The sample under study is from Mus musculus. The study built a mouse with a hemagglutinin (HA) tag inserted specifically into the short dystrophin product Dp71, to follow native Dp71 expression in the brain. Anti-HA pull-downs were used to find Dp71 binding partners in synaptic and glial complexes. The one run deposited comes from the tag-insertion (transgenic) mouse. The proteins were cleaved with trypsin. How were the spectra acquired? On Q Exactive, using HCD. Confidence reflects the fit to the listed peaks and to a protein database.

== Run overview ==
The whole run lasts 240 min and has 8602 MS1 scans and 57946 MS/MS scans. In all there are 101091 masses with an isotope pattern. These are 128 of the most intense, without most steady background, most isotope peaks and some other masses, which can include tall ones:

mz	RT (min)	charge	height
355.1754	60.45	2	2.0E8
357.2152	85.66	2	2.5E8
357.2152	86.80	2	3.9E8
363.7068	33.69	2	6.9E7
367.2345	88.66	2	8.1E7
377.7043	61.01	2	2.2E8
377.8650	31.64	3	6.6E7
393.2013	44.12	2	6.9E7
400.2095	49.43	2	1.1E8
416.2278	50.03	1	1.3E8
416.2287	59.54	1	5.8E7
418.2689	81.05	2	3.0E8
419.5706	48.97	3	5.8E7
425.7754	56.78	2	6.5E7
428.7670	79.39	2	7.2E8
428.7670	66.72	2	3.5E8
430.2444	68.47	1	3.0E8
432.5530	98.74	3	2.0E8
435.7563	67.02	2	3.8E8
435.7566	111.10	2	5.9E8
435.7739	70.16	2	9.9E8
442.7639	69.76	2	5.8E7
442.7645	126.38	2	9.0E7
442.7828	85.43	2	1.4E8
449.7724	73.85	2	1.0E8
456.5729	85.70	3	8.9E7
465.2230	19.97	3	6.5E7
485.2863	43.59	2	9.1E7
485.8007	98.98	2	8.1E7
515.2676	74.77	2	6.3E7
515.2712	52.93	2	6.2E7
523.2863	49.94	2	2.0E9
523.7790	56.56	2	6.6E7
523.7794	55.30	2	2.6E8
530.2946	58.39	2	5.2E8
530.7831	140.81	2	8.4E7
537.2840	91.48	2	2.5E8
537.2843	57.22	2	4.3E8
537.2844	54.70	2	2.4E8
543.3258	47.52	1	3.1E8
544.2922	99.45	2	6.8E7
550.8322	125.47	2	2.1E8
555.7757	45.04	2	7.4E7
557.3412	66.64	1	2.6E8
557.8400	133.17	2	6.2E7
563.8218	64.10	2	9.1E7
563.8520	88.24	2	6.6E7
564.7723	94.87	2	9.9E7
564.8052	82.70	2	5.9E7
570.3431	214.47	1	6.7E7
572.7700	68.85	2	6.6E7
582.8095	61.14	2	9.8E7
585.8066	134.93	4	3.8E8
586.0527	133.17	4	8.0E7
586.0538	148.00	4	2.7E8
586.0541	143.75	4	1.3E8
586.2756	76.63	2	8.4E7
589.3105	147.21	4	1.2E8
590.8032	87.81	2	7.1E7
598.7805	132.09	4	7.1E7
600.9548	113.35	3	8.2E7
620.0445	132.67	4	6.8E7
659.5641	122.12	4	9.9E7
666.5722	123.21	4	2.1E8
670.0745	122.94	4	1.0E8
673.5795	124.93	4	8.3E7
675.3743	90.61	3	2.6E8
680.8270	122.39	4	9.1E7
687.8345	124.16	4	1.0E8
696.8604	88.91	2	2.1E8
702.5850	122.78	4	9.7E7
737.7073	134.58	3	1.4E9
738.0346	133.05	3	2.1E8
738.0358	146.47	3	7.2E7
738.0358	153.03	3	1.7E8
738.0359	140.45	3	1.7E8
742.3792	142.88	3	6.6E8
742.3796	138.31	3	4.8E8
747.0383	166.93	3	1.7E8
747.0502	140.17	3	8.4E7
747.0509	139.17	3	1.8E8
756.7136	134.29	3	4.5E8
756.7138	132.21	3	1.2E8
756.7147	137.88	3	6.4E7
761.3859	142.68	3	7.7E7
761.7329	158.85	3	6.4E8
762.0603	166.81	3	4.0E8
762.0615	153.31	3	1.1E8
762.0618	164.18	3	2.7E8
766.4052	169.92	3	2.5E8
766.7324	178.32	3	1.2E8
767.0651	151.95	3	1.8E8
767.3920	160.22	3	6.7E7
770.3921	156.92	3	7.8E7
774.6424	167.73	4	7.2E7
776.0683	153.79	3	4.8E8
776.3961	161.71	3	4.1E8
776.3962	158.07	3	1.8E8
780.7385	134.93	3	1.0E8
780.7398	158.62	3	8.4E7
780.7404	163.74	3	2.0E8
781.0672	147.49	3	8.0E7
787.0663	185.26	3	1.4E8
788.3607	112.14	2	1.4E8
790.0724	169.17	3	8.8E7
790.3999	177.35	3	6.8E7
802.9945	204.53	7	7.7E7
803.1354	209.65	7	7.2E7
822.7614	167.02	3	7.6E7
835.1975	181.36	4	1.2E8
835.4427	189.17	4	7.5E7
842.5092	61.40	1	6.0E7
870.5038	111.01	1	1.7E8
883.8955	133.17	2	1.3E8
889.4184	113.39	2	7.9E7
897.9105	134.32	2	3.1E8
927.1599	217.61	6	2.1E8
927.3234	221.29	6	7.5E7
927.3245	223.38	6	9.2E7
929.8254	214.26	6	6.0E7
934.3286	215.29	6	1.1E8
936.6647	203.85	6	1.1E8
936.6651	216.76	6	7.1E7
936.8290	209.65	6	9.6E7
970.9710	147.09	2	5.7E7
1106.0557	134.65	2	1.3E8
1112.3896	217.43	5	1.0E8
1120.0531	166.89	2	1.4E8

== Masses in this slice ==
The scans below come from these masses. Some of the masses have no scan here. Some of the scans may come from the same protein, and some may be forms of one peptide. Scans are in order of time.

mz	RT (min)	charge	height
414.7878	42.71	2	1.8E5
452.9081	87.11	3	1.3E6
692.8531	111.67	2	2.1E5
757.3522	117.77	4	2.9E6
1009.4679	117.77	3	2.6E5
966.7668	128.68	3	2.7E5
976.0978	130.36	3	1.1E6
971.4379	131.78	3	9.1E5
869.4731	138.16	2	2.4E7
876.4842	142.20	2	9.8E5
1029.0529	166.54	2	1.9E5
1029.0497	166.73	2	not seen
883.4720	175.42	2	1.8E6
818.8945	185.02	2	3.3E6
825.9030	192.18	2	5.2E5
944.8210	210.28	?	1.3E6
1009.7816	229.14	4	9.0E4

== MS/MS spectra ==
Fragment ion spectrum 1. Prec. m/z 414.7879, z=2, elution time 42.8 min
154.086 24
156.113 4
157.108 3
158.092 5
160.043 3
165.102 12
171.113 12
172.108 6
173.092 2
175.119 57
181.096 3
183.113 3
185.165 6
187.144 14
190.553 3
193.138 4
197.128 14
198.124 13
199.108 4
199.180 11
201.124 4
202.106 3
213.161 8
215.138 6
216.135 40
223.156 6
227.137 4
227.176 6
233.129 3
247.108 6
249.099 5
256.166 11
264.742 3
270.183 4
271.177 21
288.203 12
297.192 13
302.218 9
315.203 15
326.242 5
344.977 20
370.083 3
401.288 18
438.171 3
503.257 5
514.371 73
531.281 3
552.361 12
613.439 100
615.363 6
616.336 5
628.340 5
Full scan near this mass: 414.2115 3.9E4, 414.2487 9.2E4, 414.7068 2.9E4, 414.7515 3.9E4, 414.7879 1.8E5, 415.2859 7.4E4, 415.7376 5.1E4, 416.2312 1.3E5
Proposed peptides:
1. SKVLILR, probability 0.99
Source protein: Alpha-adducin (Add1, Q9QYC0)
Assigned peaks:
m/z 175.119: y1
m/z 288.203: y2
m/z 401.288: y3
m/z 514.371: y4
m/z 613.439: y5
m/z 216.135: b2
m/z 315.203: b3
m/z 157.108: y1-H2O
m/z 158.092: y1-NH3
m/z 271.177: y2-NH3
m/z 198.124: b2-H2O
m/z 199.108: b2-NH3
m/z 297.192: b3-H2O
m/z 185.165: int VL-CO
m/z 199.180: int LI-CO
m/z 213.161: int VL
m/z 227.176: int LI
m/z 326.242: int VLI

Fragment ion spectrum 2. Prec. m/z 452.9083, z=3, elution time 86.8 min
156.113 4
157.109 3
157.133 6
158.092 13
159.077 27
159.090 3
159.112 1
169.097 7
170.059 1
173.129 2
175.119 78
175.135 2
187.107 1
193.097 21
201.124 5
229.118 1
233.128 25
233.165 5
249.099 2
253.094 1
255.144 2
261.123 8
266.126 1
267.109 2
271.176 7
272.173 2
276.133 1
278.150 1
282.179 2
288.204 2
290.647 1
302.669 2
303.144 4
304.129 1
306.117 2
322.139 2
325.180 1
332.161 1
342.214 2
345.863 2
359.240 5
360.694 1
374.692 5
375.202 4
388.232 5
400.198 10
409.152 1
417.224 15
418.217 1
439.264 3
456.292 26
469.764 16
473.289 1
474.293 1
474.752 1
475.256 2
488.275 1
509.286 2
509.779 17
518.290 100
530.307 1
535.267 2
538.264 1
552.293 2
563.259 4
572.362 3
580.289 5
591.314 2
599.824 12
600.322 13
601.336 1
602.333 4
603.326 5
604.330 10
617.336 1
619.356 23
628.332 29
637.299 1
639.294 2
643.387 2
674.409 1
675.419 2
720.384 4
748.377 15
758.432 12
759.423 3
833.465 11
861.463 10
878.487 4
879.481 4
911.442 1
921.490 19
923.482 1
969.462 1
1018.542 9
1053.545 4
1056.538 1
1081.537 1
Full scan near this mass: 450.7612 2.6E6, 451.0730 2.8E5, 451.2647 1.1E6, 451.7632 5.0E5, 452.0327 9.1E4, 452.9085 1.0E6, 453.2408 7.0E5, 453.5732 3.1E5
Proposed peptides:
1. TGYPYRYPALR, probability 0.99
Source protein: Alpha-adducin (Add1, Q9QYC0)
Assigned peaks:
m/z 175.119: y1
m/z 288.204: y2
m/z 359.240: y3
m/z 456.292: y4
m/z 619.356: y5
m/z 388.232: y6++
m/z 469.764: y7++
m/z 518.290: y8++
m/z 345.863: y8+++
m/z 599.824: y9++
m/z 628.332: y10++
m/z 159.077: b2
m/z 322.139: b3
m/z 157.109: y1-H2O
m/z 158.092: y1-NH3
m/z 271.176: y2-NH3
m/z 342.214: y3-NH3
m/z 439.264: y4-NH3
m/z 602.333: y5-NH3
m/z 758.432: y6-NH3
m/z 921.490: y7-NH3
m/z 1018.542: y8-NH3
m/z 509.779: y8-NH3++
m/z 591.314: y9-NH3++
m/z 304.129: b3-H2O
m/z 169.097: int PA
m/z 233.128: int YP-CO
m/z 261.123: int YP
m/z 282.179: int PAL
m/z 332.161: int YPA
m/z 417.224: int PYR
m/z 580.289: int YPYR
m/z 748.377: int PYRYPA
m/z 600.322: y9++ M+1

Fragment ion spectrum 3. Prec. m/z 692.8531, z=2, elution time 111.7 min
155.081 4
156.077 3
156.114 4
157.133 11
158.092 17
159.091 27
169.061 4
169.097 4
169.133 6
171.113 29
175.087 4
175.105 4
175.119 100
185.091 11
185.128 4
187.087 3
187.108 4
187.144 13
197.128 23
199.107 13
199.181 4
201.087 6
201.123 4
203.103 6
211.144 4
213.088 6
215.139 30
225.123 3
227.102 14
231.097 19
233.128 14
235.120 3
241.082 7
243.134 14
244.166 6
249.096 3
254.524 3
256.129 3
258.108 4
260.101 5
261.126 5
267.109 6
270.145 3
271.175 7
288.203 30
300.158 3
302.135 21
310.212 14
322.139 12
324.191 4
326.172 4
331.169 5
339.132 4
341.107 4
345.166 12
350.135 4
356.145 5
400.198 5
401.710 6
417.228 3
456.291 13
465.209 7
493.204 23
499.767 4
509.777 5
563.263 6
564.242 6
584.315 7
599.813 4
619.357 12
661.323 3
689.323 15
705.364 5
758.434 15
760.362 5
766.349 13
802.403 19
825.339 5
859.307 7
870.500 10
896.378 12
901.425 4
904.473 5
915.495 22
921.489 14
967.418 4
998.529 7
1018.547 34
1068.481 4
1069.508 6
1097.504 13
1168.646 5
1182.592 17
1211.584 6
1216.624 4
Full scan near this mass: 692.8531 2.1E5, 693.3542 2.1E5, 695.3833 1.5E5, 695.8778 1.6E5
Compared with scan 2, the neutral mass is about 27.99 Da heavier. The peaks in common include scan 2's y1, y2, y4, y5 and y9++. Moved by the same mass: that scan's b3 to 350.135.
Proposed peptides:
1. (+27.99)-TGYPYRYPALR, probability 0.85
2. anything else, probability 0.15
Source protein: Alpha-adducin (Add1, Q9QYC0)
Assigned peaks:
m/z 175.119: y1
m/z 288.203: y2
m/z 456.291: y4
m/z 619.357: y5
m/z 599.813: y9++
m/z 350.135: b3
m/z 766.349: b6
m/z 465.209: b7++
m/z 1097.504: b9
m/z 158.092: y1-NH3
m/z 271.175: y2-NH3
m/z 758.434: y6-NH3
m/z 921.489: y7-NH3
m/z 1018.547: y8-NH3
m/z 509.777: y8-NH3++
m/z 169.061: b2-H2O
m/z 322.139: a3
m/z 1069.508: a9
m/z 417.228: int PYR

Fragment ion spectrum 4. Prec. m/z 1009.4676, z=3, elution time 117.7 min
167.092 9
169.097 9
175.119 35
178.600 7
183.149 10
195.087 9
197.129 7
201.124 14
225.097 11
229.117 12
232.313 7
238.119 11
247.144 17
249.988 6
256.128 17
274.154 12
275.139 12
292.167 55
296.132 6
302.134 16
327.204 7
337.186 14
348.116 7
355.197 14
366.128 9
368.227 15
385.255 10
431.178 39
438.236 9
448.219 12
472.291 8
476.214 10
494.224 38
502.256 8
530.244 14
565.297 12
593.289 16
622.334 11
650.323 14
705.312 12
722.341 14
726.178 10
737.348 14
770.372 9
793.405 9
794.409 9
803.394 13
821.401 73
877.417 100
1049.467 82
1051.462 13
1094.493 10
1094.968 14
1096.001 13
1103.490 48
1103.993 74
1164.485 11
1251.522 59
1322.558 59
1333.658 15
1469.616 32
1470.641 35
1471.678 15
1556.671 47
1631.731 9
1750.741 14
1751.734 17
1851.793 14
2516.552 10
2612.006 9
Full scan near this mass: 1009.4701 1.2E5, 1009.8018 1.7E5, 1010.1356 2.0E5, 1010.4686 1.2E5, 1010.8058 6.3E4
Proposed peptides:
1. KYSDVEVPASVTGHSFASDGDSGTC(+57.02)SPLR, probability 0.98
Source protein: Alpha-adducin (Add1, Q9QYC0)
Assigned peaks:
m/z 175.119: y1
m/z 385.255: y3
m/z 472.291: y4
m/z 877.417: y8
m/z 1049.467: y10
m/z 1164.485: y11
m/z 1251.522: y12
m/z 1322.558: y13
m/z 1469.616: y14
m/z 1556.671: y15
m/z 1750.741: y17
m/z 1851.793: y18
m/z 1103.490: y22++
m/z 292.167: b2
m/z 494.224: b4
m/z 593.289: b5
m/z 722.341: b6
m/z 821.401: b7
m/z 1333.658: b13
m/z 368.227: y3-NH3
m/z 1094.493: y22-H2O++
m/z 1094.968: y22-NH3++
m/z 274.154: b2-H2O
m/z 275.139: b2-NH3
m/z 476.214: b4-H2O
m/z 705.312: b6-NH3
m/z 803.394: b7-H2O
m/z 530.244: b10-NH3++
m/z 770.372: b15-H2O++
m/z 565.297: a5
m/z 793.405: a7
m/z 167.092: int GH-CO
m/z 169.097: int PA
m/z 195.087: int GH
m/z 197.129: int VP
m/z 201.124: int VT
m/z 225.097: int HS
m/z 229.117: int VE
m/z 238.119: int PAS-H2O
m/z 256.128: int PAS
m/z 296.132: int TGH
m/z 302.134: int SDV
m/z 348.116: int YSD-H2O
m/z 355.197: int VPAS
m/z 366.128: int YSD
m/z 431.178: int SDVE
m/z 1103.993: y22++ M+1
m/z 1751.734: y17 M+1

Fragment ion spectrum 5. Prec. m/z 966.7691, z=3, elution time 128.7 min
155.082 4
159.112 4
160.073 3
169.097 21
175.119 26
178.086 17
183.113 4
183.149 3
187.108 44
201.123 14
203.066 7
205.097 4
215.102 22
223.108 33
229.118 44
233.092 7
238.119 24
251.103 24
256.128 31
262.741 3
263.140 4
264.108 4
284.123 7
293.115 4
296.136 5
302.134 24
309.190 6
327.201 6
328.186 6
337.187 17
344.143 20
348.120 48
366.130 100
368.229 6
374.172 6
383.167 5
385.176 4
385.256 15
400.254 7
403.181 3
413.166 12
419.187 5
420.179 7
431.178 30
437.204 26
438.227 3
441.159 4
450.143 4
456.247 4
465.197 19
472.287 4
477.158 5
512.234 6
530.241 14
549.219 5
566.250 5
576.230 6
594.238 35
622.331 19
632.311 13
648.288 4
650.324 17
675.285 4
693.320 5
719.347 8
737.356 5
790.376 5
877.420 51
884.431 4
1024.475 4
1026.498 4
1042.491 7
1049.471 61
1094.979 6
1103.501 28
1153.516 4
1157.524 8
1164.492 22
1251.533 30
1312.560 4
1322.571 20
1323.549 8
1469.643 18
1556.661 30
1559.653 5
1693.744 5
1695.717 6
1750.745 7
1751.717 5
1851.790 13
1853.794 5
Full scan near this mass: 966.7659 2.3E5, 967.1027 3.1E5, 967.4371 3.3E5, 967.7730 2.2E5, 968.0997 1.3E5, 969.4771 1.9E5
Against scan 4, the neutral mass is about 128.10 Da lighter. Shared peaks include that scan's y11, y12, y13, y14, y15, y17, y18 and y22++. Moved by the same mass: scan 4's b4 to 366.130 (b3 here), b5 to 465.197 (b4 here), b6 to 594.238 (b5 here), b7 to 693.320 (b6 here).
Proposed peptides:
1. YSDVEVPASVTGHSFASDGDSGTC(+57.02)SPLR, probability 0.99
Source protein: Alpha-adducin (Add1, Q9QYC0)
Assigned peaks:
m/z 175.119: y1
m/z 385.256: y3
m/z 472.287: y4
m/z 632.311: y5
m/z 877.420: y8
m/z 1049.471: y10
m/z 1164.492: y11
m/z 1251.533: y12
m/z 1322.571: y13
m/z 1469.643: y14
m/z 1556.661: y15
m/z 1693.744: y16
m/z 1750.745: y17
m/z 1851.790: y18
m/z 1103.501: y22++
m/z 251.103: b2
m/z 366.130: b3
m/z 465.197: b4
m/z 594.238: b5
m/z 693.320: b6
m/z 368.229: y3-NH3
m/z 1094.979: y22-NH3++
m/z 233.092: b2-H2O
m/z 348.120: b3-H2O
m/z 576.230: b5-H2O
m/z 223.108: a2
m/z 437.204: a4
m/z 159.112: int SV-CO
m/z 169.097: int PA
m/z 183.113: int VT-H2O
m/z 187.108: int SV
m/z 201.123: int VT
m/z 203.066: int SD
m/z 215.102: int DV
m/z 229.118: int VE
m/z 238.119: int PAS-H2O
m/z 256.128: int PAS
m/z 284.123: int SDV-H2O
m/z 296.136: int TGH
m/z 302.134: int SDV
m/z 328.186: int VEV
m/z 344.143: int DVE
m/z 383.167: int TGHS
m/z 431.178: int SDVE
m/z 456.247: int PASVT

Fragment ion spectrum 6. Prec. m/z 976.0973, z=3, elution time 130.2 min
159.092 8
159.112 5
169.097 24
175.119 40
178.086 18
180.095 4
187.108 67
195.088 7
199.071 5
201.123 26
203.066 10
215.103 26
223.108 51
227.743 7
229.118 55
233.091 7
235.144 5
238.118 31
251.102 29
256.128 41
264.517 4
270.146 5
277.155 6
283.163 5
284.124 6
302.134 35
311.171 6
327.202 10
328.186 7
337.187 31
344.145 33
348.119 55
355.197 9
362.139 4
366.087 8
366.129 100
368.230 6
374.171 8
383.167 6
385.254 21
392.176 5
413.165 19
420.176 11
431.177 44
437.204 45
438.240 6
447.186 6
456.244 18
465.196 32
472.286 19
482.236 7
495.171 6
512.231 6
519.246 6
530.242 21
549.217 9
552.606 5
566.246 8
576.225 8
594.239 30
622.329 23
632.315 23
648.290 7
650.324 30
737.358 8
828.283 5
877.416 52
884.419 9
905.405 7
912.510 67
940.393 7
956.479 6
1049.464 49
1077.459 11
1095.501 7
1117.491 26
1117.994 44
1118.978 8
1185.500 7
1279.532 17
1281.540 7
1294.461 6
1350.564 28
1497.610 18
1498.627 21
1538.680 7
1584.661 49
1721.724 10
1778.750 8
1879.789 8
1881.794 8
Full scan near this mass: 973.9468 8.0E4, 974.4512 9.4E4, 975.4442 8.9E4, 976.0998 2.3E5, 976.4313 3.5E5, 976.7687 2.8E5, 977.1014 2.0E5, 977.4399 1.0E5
Compared with scan 5, the neutral mass is about 27.98 Da heavier. Shared peaks include that scan's b4, b5, y1, y3, y4, y5, y8 and y10. Moved by the same mass: scan 5's y12 to 1279.532, y13 to 1350.564, y14 to 1497.610, y15 to 1584.661, y16 to 1721.724.
Proposed peptides:
1. YSDVEVPASVTGHSFAS(+27.99)DGDSGTC(+57.02)SPLR, probability 0.85
2. anything else, probability 0.15
Source protein: Alpha-adducin (Add1, Q9QYC0)
Assigned peaks:
m/z 175.119: y1
m/z 385.254: y3
m/z 472.286: y4
m/z 632.315: y5
m/z 877.416: y8
m/z 1049.464: y10
m/z 1279.532: y12
m/z 1350.564: y13
m/z 1497.610: y14
m/z 1584.661: y15
m/z 1721.724: y16
m/z 1778.750: y17
m/z 1879.789: y18
m/z 940.393: y18++
m/z 1117.491: y22++
m/z 251.102: b2
m/z 366.129: b3
m/z 465.196: b4
m/z 594.239: b5
m/z 368.230: y3-NH3
m/z 233.091: b2-H2O
m/z 348.119: b3-H2O
m/z 447.186: b4-H2O
m/z 576.225: b5-H2O
m/z 223.108: a2
m/z 437.204: a4
m/z 566.246: a5
m/z 159.112: int SV-CO
m/z 169.097: int PA
m/z 187.108: int SV
m/z 195.088: int GH
m/z 201.123: int VT
m/z 203.066: int SD
m/z 215.103: int DV
m/z 229.118: int VE
m/z 238.118: int PAS-H2O
m/z 256.128: int PAS
m/z 284.124: int SDV-H2O
m/z 302.134: int SDV
m/z 328.186: int VEV
m/z 344.145: int DVE
m/z 355.197: int VPAS
m/z 383.167: int TGHS
m/z 431.177: int SDVE
m/z 456.244: int PASVT
m/z 1117.994: y22++ M+1

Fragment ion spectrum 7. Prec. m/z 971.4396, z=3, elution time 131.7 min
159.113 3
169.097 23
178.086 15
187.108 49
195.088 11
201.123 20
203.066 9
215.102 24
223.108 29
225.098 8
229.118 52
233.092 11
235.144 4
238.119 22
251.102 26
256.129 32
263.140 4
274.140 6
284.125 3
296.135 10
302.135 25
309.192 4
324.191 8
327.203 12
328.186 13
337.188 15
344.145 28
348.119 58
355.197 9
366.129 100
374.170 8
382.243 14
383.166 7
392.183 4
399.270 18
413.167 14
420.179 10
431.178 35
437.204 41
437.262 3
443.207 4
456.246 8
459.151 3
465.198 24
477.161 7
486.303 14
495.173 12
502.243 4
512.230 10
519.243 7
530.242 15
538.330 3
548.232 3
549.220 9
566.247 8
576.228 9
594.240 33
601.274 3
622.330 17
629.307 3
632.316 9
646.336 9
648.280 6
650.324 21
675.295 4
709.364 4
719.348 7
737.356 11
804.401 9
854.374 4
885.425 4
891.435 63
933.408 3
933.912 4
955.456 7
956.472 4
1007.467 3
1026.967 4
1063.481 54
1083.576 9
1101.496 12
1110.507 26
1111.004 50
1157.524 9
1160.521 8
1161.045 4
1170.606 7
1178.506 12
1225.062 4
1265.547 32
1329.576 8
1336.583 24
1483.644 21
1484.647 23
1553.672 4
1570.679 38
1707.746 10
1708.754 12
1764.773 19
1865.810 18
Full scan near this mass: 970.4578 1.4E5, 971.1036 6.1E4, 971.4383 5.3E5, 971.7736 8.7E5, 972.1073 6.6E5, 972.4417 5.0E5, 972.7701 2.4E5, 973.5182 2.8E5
Compared with scan 5, this peptide measures about 14.01 Da heavier. Shared peaks include that scan's b2, b3, b4 and b5. Shifted by that mass: that scan's y3 to 399.270, y4 to 486.303, y5 to 646.336, y8 to 891.435, y10 to 1063.481.
Proposed peptides:
1. YSDVEVPASVTGHSFASDGDSGTC(+57.02)SPLR(+14.02), probability 0.85
2. anything else, probability 0.15
Source protein: Alpha-adducin (Add1, Q9QYC0)
Assigned peaks:
m/z 399.270: y3
m/z 486.303: y4
m/z 646.336: y5
m/z 804.401: y7
m/z 891.435: y8
m/z 1063.481: y10
m/z 1178.506: y11
m/z 1265.547: y12
m/z 1336.583: y13
m/z 1483.644: y14
m/z 1570.679: y15
m/z 1707.746: y16
m/z 854.374: y16++
m/z 1764.773: y17
m/z 1865.810: y18
m/z 933.408: y18++
m/z 1110.507: y22++
m/z 251.102: b2
m/z 366.129: b3
m/z 465.198: b4
m/z 594.240: b5
m/z 382.243: y3-NH3
m/z 235.144: y4-NH3++
m/z 629.307: y5-NH3
m/z 1101.496: y22-H2O++
m/z 233.092: b2-H2O
m/z 348.119: b3-H2O
m/z 576.228: b5-H2O
m/z 675.295: b6-H2O
m/z 223.108: a2
m/z 437.204: a4
m/z 566.247: a5
m/z 159.113: int SV-CO
m/z 169.097: int PA
m/z 187.108: int SV
m/z 195.088: int GH
m/z 201.123: int VT
m/z 203.066: int SD
m/z 215.102: int DV
m/z 225.098: int HS
m/z 229.118: int VE
m/z 238.119: int PAS-H2O
m/z 256.129: int PAS
m/z 284.125: int SDV-H2O
m/z 296.135: int TGH
m/z 302.135: int SDV
m/z 328.186: int VEV
m/z 344.145: int DVE
m/z 355.197: int VPAS
m/z 383.166: int TGHS
m/z 431.178: int SDVE
m/z 456.246: int PASVT
m/z 933.912: y18++ M+1
m/z 1111.004: y22++ M+1
m/z 1484.647: y14 M+1
m/z 1708.754: y16 M+1

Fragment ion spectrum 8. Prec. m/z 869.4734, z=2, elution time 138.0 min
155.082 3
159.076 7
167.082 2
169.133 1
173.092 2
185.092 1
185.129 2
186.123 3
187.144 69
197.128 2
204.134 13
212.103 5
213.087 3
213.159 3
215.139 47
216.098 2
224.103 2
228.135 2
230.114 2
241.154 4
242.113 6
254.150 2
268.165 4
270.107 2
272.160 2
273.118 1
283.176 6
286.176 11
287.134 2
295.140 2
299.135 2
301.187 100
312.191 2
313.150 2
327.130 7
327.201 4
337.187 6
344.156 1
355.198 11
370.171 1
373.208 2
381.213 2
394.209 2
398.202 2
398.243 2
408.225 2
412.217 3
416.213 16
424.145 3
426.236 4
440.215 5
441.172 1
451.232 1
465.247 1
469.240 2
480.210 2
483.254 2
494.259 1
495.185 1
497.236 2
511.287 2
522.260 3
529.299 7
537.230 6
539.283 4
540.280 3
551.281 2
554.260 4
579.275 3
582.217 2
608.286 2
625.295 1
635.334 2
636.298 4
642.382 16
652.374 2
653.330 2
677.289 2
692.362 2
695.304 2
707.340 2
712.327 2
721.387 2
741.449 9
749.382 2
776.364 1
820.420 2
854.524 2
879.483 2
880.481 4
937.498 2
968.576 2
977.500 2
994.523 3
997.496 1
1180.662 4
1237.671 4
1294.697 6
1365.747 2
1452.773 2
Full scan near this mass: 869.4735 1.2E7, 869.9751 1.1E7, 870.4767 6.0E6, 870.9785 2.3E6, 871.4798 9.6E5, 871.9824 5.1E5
Proposed peptides:
1. TLASAGGPDNLVLLDPGK, probability 0.99
Source protein: Alpha-adducin (Add1, Q9QYC0)
Assigned peaks:
m/z 204.134: y2
m/z 301.187: y3
m/z 416.213: y4
m/z 529.299: y5
m/z 642.382: y6
m/z 741.449: y7
m/z 968.576: y9
m/z 1180.662: y11
m/z 1237.671: y12
m/z 1294.697: y13
m/z 1365.747: y14
m/z 1452.773: y15
m/z 215.139: b2
m/z 286.176: b3
m/z 373.208: b4
m/z 997.496: b11
m/z 186.123: y2-H2O
m/z 283.176: y3-H2O
m/z 398.202: y4-H2O
m/z 511.287: y5-H2O
m/z 197.128: b2-H2O
m/z 268.165: b3-H2O
m/z 355.198: b4-H2O
m/z 426.236: b5-H2O
m/z 483.254: b6-H2O
m/z 540.280: b7-H2O
m/z 187.144: a2
m/z 155.082: int GP
m/z 159.076: int AS
m/z 185.092: int PD-CO
m/z 185.129: int LA
m/z 212.103: int GGP
m/z 213.087: int PD
m/z 213.159: int LV
m/z 216.098: int SAG
m/z 228.135: int NL
m/z 230.114: int ASA
m/z 254.150: int LAS-H2O
m/z 270.107: int GPD
m/z 272.160: int LAS
m/z 273.118: int SAGG
m/z 287.134: int ASAG
m/z 327.130: int PDN
m/z 327.201: int NLV
m/z 440.215: int PDNL
m/z 539.283: int PDNLV

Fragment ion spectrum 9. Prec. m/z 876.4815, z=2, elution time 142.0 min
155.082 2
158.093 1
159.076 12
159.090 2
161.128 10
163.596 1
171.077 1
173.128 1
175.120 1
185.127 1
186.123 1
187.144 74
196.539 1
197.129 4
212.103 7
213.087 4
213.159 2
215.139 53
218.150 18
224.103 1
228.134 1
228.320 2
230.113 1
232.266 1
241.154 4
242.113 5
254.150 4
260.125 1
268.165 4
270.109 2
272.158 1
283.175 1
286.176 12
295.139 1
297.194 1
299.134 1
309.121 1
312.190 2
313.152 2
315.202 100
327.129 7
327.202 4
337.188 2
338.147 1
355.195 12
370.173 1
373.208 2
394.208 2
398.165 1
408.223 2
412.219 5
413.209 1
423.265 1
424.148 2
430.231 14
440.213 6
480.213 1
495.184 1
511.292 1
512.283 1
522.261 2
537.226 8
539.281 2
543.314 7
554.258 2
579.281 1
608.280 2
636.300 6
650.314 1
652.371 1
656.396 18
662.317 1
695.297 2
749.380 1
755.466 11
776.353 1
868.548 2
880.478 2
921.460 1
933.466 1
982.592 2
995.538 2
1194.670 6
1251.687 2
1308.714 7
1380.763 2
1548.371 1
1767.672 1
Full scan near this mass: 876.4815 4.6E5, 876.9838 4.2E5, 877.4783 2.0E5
Proposed peptides: no peptide assigned

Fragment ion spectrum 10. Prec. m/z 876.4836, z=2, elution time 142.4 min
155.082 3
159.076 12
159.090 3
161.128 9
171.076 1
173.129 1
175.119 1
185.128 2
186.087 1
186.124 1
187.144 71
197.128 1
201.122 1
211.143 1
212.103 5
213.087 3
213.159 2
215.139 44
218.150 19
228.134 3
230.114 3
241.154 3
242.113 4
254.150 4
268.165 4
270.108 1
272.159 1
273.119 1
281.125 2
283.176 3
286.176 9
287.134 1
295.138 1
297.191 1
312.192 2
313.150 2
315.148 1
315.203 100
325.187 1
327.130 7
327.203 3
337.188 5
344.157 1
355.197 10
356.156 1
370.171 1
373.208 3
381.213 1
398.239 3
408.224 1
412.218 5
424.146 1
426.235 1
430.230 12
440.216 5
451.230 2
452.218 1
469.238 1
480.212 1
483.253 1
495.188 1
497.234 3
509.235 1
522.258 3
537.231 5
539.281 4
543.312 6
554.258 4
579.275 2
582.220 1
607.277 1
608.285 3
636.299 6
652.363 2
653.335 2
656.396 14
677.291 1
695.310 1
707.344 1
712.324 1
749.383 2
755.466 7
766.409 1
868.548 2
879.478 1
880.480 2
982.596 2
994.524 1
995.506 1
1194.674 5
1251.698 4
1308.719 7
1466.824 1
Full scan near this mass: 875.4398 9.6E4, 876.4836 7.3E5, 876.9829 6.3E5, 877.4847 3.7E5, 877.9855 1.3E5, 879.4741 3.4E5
Proposed peptides: unknown

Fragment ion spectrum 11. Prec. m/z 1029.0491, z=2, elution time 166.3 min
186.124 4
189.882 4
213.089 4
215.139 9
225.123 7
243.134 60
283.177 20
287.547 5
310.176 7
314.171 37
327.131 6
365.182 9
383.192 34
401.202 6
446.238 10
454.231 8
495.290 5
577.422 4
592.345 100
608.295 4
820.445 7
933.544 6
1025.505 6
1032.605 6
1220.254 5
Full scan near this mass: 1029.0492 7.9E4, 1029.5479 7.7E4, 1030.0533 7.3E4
Proposed peptides:
1. (+27.99)-TLASAGGPDNLVLLDPGKYK, probability 0.40
2. anything else, probability 0.60
Source protein: Alpha-adducin (Add1, Q9QYC0), if the peptide is right
Assigned peaks:
m/z 310.176: y2
m/z 495.290: y4
m/z 592.345: y5
m/z 820.445: y7
m/z 933.544: y8
m/z 1032.605: y9
m/z 243.134: b2
m/z 314.171: b3
m/z 401.202: b4
m/z 225.123: b2-H2O
m/z 383.192: b4-H2O
m/z 454.231: b5-H2O
m/z 215.139: a2
m/z 186.124: int GK
m/z 213.089: int PD
m/z 283.177: int PGK
m/z 327.131: int PDN
m/z 446.238: int PGKY

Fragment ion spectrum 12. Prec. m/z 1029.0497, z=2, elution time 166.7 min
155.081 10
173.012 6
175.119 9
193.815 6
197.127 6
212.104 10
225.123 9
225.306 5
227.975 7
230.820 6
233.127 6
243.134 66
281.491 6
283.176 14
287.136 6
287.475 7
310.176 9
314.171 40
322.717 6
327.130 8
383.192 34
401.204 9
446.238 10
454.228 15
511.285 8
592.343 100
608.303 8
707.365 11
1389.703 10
Proposed peptides:
1. (+27.99)-TLASAGGPDNLVLLDPGKYK, probability 0.40
2. anything else, probability 0.60
Source protein: Alpha-adducin (Add1, Q9QYC0), if the peptide is right
Assigned peaks:
m/z 310.176: y2
m/z 592.343: y5
m/z 707.365: y6
m/z 243.134: b2
m/z 314.171: b3
m/z 401.204: b4
m/z 225.123: b2-H2O
m/z 383.192: b4-H2O
m/z 454.228: b5-H2O
m/z 155.081: int GP
m/z 212.104: int GGP
m/z 283.176: int PGK
m/z 287.136: int ASAG
m/z 327.130: int PDN
m/z 446.238: int PGKY

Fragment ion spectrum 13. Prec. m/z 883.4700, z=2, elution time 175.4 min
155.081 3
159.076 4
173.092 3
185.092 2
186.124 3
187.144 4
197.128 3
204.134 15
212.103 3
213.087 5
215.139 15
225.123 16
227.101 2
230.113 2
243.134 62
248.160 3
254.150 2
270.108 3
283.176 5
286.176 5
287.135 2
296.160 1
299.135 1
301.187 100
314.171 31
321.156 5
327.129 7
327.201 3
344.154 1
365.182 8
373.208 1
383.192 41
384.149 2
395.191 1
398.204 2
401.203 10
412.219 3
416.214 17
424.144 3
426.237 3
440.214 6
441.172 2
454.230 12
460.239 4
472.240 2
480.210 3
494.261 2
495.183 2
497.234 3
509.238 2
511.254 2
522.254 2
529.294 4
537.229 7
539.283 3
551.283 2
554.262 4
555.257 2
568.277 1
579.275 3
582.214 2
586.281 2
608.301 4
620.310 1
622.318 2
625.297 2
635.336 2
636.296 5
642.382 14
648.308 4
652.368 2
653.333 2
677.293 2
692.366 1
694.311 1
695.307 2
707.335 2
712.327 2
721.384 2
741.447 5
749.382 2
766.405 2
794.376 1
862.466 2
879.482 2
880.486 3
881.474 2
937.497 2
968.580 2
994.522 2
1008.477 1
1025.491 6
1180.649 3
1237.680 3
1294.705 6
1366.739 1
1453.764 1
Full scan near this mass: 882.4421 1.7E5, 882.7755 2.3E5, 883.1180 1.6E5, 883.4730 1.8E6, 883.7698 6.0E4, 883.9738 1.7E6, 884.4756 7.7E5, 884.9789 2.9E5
Relative to scan 8, this peptide measures about 27.99 Da heavier. Recurring here: that scan's y4, y5, y6, y7, y9, y11, y12 and y13. Moved by the same mass: that scan's b2 to 243.134, b3 to 314.171, b4 to 401.203, b11 to 1025.491.
Proposed peptides:
1. (+27.99)-TLASAGGPDNLVLLDPGK, probability 0.90
Source protein: Alpha-adducin (Add1, Q9QYC0)
Assigned peaks:
m/z 204.134: y2
m/z 301.187: y3
m/z 416.214: y4
m/z 529.294: y5
m/z 642.382: y6
m/z 741.447: y7
m/z 968.580: y9
m/z 1180.649: y11
m/z 1237.680: y12
m/z 1294.705: y13
m/z 243.134: b2
m/z 314.171: b3
m/z 401.203: b4
m/z 472.240: b5
m/z 586.281: b7
m/z 1025.491: b11
m/z 186.124: y2-H2O
m/z 283.176: y3-H2O
m/z 398.204: y4-H2O
m/z 225.123: b2-H2O
m/z 296.160: b3-H2O
m/z 383.192: b4-H2O
m/z 454.230: b5-H2O
m/z 511.254: b6-H2O
m/z 568.277: b7-H2O
m/z 215.139: a2
m/z 286.176: a3
m/z 373.208: a4
m/z 155.081: int GP
m/z 159.076: int AS
m/z 185.092: int PD-CO
m/z 212.103: int GGP
m/z 213.087: int PD
m/z 230.113: int ASA
m/z 270.108: int GPD
m/z 287.135: int ASAG
m/z 327.129: int PDN
m/z 327.201: int NLV
m/z 384.149: int GPDN
m/z 440.214: int PDNL
m/z 539.283: int PDNLV
m/z 652.368: int PDNLVL

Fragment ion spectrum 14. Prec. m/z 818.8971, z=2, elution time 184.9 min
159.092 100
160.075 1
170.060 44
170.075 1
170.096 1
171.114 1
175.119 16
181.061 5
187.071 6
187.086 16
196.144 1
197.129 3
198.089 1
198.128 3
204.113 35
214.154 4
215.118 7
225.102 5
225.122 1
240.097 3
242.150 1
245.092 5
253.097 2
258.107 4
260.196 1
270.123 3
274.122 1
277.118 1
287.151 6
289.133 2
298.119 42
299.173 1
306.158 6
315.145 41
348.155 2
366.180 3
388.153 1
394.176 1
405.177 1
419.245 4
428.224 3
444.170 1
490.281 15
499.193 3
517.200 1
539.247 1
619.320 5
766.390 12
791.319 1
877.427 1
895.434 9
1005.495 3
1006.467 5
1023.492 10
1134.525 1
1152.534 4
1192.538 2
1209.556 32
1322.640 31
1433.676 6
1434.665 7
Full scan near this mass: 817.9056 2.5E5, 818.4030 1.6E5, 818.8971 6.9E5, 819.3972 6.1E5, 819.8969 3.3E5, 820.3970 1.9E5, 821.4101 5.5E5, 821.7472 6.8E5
Proposed peptides:
1. WQIGEQEFEALMR, probability 0.99
Source protein: Alpha-adducin (Add1, Q9QYC0)
Assigned peaks:
m/z 175.119: y1
m/z 306.158: y2
m/z 419.245: y3
m/z 490.281: y4
m/z 619.320: y5
m/z 766.390: y6
m/z 895.434: y7
m/z 1023.492: y8
m/z 1152.534: y9
m/z 1209.556: y10
m/z 1322.640: y11
m/z 315.145: b2
m/z 289.133: y2-NH3
m/z 877.427: y7-H2O
m/z 1006.467: y8-NH3
m/z 1134.525: y9-H2O
m/z 1192.538: y10-NH3
m/z 1433.676: y12-NH3
m/z 298.119: b2-NH3
m/z 287.151: a2
m/z 171.114: int IG
m/z 187.071: int GE
m/z 214.154: int QI-CO
m/z 240.097: int EQ-H2O
m/z 242.150: int QI
m/z 258.107: int EQ
m/z 277.118: int EF
m/z 299.173: int QIG
m/z 348.155: int FEA
m/z 405.177: int QEF
m/z 444.170: int GEQE
m/z 159.092: immonium W

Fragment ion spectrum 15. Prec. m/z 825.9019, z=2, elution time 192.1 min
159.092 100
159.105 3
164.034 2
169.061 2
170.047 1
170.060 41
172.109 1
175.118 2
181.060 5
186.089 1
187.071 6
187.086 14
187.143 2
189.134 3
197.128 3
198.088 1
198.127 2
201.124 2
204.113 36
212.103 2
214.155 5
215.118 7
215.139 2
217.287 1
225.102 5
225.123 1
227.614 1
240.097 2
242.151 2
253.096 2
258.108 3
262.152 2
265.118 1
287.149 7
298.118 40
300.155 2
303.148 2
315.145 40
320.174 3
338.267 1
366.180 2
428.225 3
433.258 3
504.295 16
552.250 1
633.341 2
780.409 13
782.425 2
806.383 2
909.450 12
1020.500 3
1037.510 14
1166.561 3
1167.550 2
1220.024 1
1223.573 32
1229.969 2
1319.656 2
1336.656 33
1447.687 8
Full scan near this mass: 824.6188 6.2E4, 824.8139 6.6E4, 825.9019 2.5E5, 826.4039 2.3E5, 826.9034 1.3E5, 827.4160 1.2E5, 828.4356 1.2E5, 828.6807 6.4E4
Relative to scan 14, this peptide measures about 14.01 Da heavier. Shared peaks include scan 14's b2. Moved by the same mass: that scan's y1 to 189.134, y2 to 320.174, y3 to 433.258, y4 to 504.295, y5 to 633.341.
Proposed peptides:
1. WQIGEQEFEALMR(+14.02), probability 0.90
Source protein: Alpha-adducin (Add1, Q9QYC0)
Assigned peaks:
m/z 189.134: y1
m/z 320.174: y2
m/z 433.258: y3
m/z 504.295: y4
m/z 633.341: y5
m/z 780.409: y6
m/z 909.450: y7
m/z 1037.510: y8
m/z 1166.561: y9
m/z 1223.573: y10
m/z 1336.656: y11
m/z 315.145: b2
m/z 428.225: b3
m/z 172.109: y1-NH3
m/z 303.148: y2-NH3
m/z 1447.687: y12-NH3
m/z 298.118: b2-NH3
m/z 287.149: a2
m/z 169.061: int GE-H2O
m/z 187.071: int GE
m/z 214.155: int QI-CO
m/z 240.097: int EQ-H2O
m/z 242.151: int QI
m/z 258.108: int EQ
m/z 300.155: int IGE
m/z 159.092: immonium W

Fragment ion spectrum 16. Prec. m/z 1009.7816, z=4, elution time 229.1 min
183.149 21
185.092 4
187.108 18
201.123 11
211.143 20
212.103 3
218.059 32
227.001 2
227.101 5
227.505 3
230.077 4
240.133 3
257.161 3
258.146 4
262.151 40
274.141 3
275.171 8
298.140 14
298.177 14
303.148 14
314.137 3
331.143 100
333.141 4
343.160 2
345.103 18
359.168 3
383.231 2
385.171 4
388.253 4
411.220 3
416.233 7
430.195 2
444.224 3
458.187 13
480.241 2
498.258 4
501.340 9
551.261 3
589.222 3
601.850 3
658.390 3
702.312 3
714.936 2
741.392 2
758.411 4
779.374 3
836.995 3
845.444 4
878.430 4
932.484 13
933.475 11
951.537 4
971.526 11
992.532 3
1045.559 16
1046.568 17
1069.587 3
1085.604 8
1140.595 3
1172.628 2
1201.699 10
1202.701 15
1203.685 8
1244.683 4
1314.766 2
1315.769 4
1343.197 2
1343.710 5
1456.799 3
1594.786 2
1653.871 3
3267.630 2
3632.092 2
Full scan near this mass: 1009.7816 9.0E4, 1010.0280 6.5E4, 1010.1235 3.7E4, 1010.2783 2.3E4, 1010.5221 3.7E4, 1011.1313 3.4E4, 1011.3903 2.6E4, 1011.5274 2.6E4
Proposed peptides:
1. C(+57.02)GLLPISPEALSLGDVAYHDYHGILVDEEEKILIQK at M+1, probability 0.90
Source protein: Alpha-adducin (Add1, Q9QYC0)
Assigned peaks:
m/z 275.171: y2
m/z 388.253: y3
m/z 501.340: y4
m/z 1244.683: y10
m/z 1456.799: y12
m/z 218.059: b2
m/z 331.143: b3
m/z 444.224: b4
m/z 741.392: b7
m/z 257.161: y2-H2O
m/z 258.146: y2-NH3
m/z 303.148: a3
m/z 416.233: a4
m/z 298.140: int PEA
m/z 298.177: int PIS
m/z 343.160: int GDVA
m/z 385.171: int SPEA
m/z 411.220: int PEAL
m/z 498.258: int PEALS

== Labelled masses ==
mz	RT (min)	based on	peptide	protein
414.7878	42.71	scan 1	SKVLILR	Add1
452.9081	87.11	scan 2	TGYPYRYPALR	Add1
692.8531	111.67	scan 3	(+27.99)-TGYPYRYPALR	Add1
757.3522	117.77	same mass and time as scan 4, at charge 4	KYSDVEVPASVTGHSFASDGDSGTC(+57.02)SPLR	Add1
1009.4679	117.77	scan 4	KYSDVEVPASVTGHSFASDGDSGTC(+57.02)SPLR	Add1
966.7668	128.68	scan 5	YSDVEVPASVTGHSFASDGDSGTC(+57.02)SPLR	Add1
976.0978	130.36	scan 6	YSDVEVPASVTGHSFAS(+27.99)DGDSGTC(+57.02)SPLR	Add1
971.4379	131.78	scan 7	YSDVEVPASVTGHSFASDGDSGTC(+57.02)SPLR(+14.02)	Add1
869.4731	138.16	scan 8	TLASAGGPDNLVLLDPGK	Add1
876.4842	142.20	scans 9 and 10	unassigned	-
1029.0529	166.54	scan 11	(+27.99)-TLASAGGPDNLVLLDPGKYK (only a guess)	Add1, if the peptide is right
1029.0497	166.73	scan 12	(+27.99)-TLASAGGPDNLVLLDPGKYK (only a guess)	Add1, if the peptide is right
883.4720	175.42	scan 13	(+27.99)-TLASAGGPDNLVLLDPGK	Add1
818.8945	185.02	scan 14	WQIGEQEFEALMR	Add1
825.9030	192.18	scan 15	WQIGEQEFEALMR(+14.02)	Add1
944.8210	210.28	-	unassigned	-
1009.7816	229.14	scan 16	C(+57.02)GLLPISPEALSLGDVAYHDYHGILVDEEEKILIQK at M+1	Add1

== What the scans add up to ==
- Scans 1, 2, 3, 4, 5, 6, 7, 8, 13, 14, 15 and 16: 7 peptides of Alpha-adducin (Add1, Q9QYC0). These scans cover residues 253-288, 294-300, 331-348, 370-382, 391-401 and 406-434 of its 735 residues. Scans 11 and 12 may belong here too.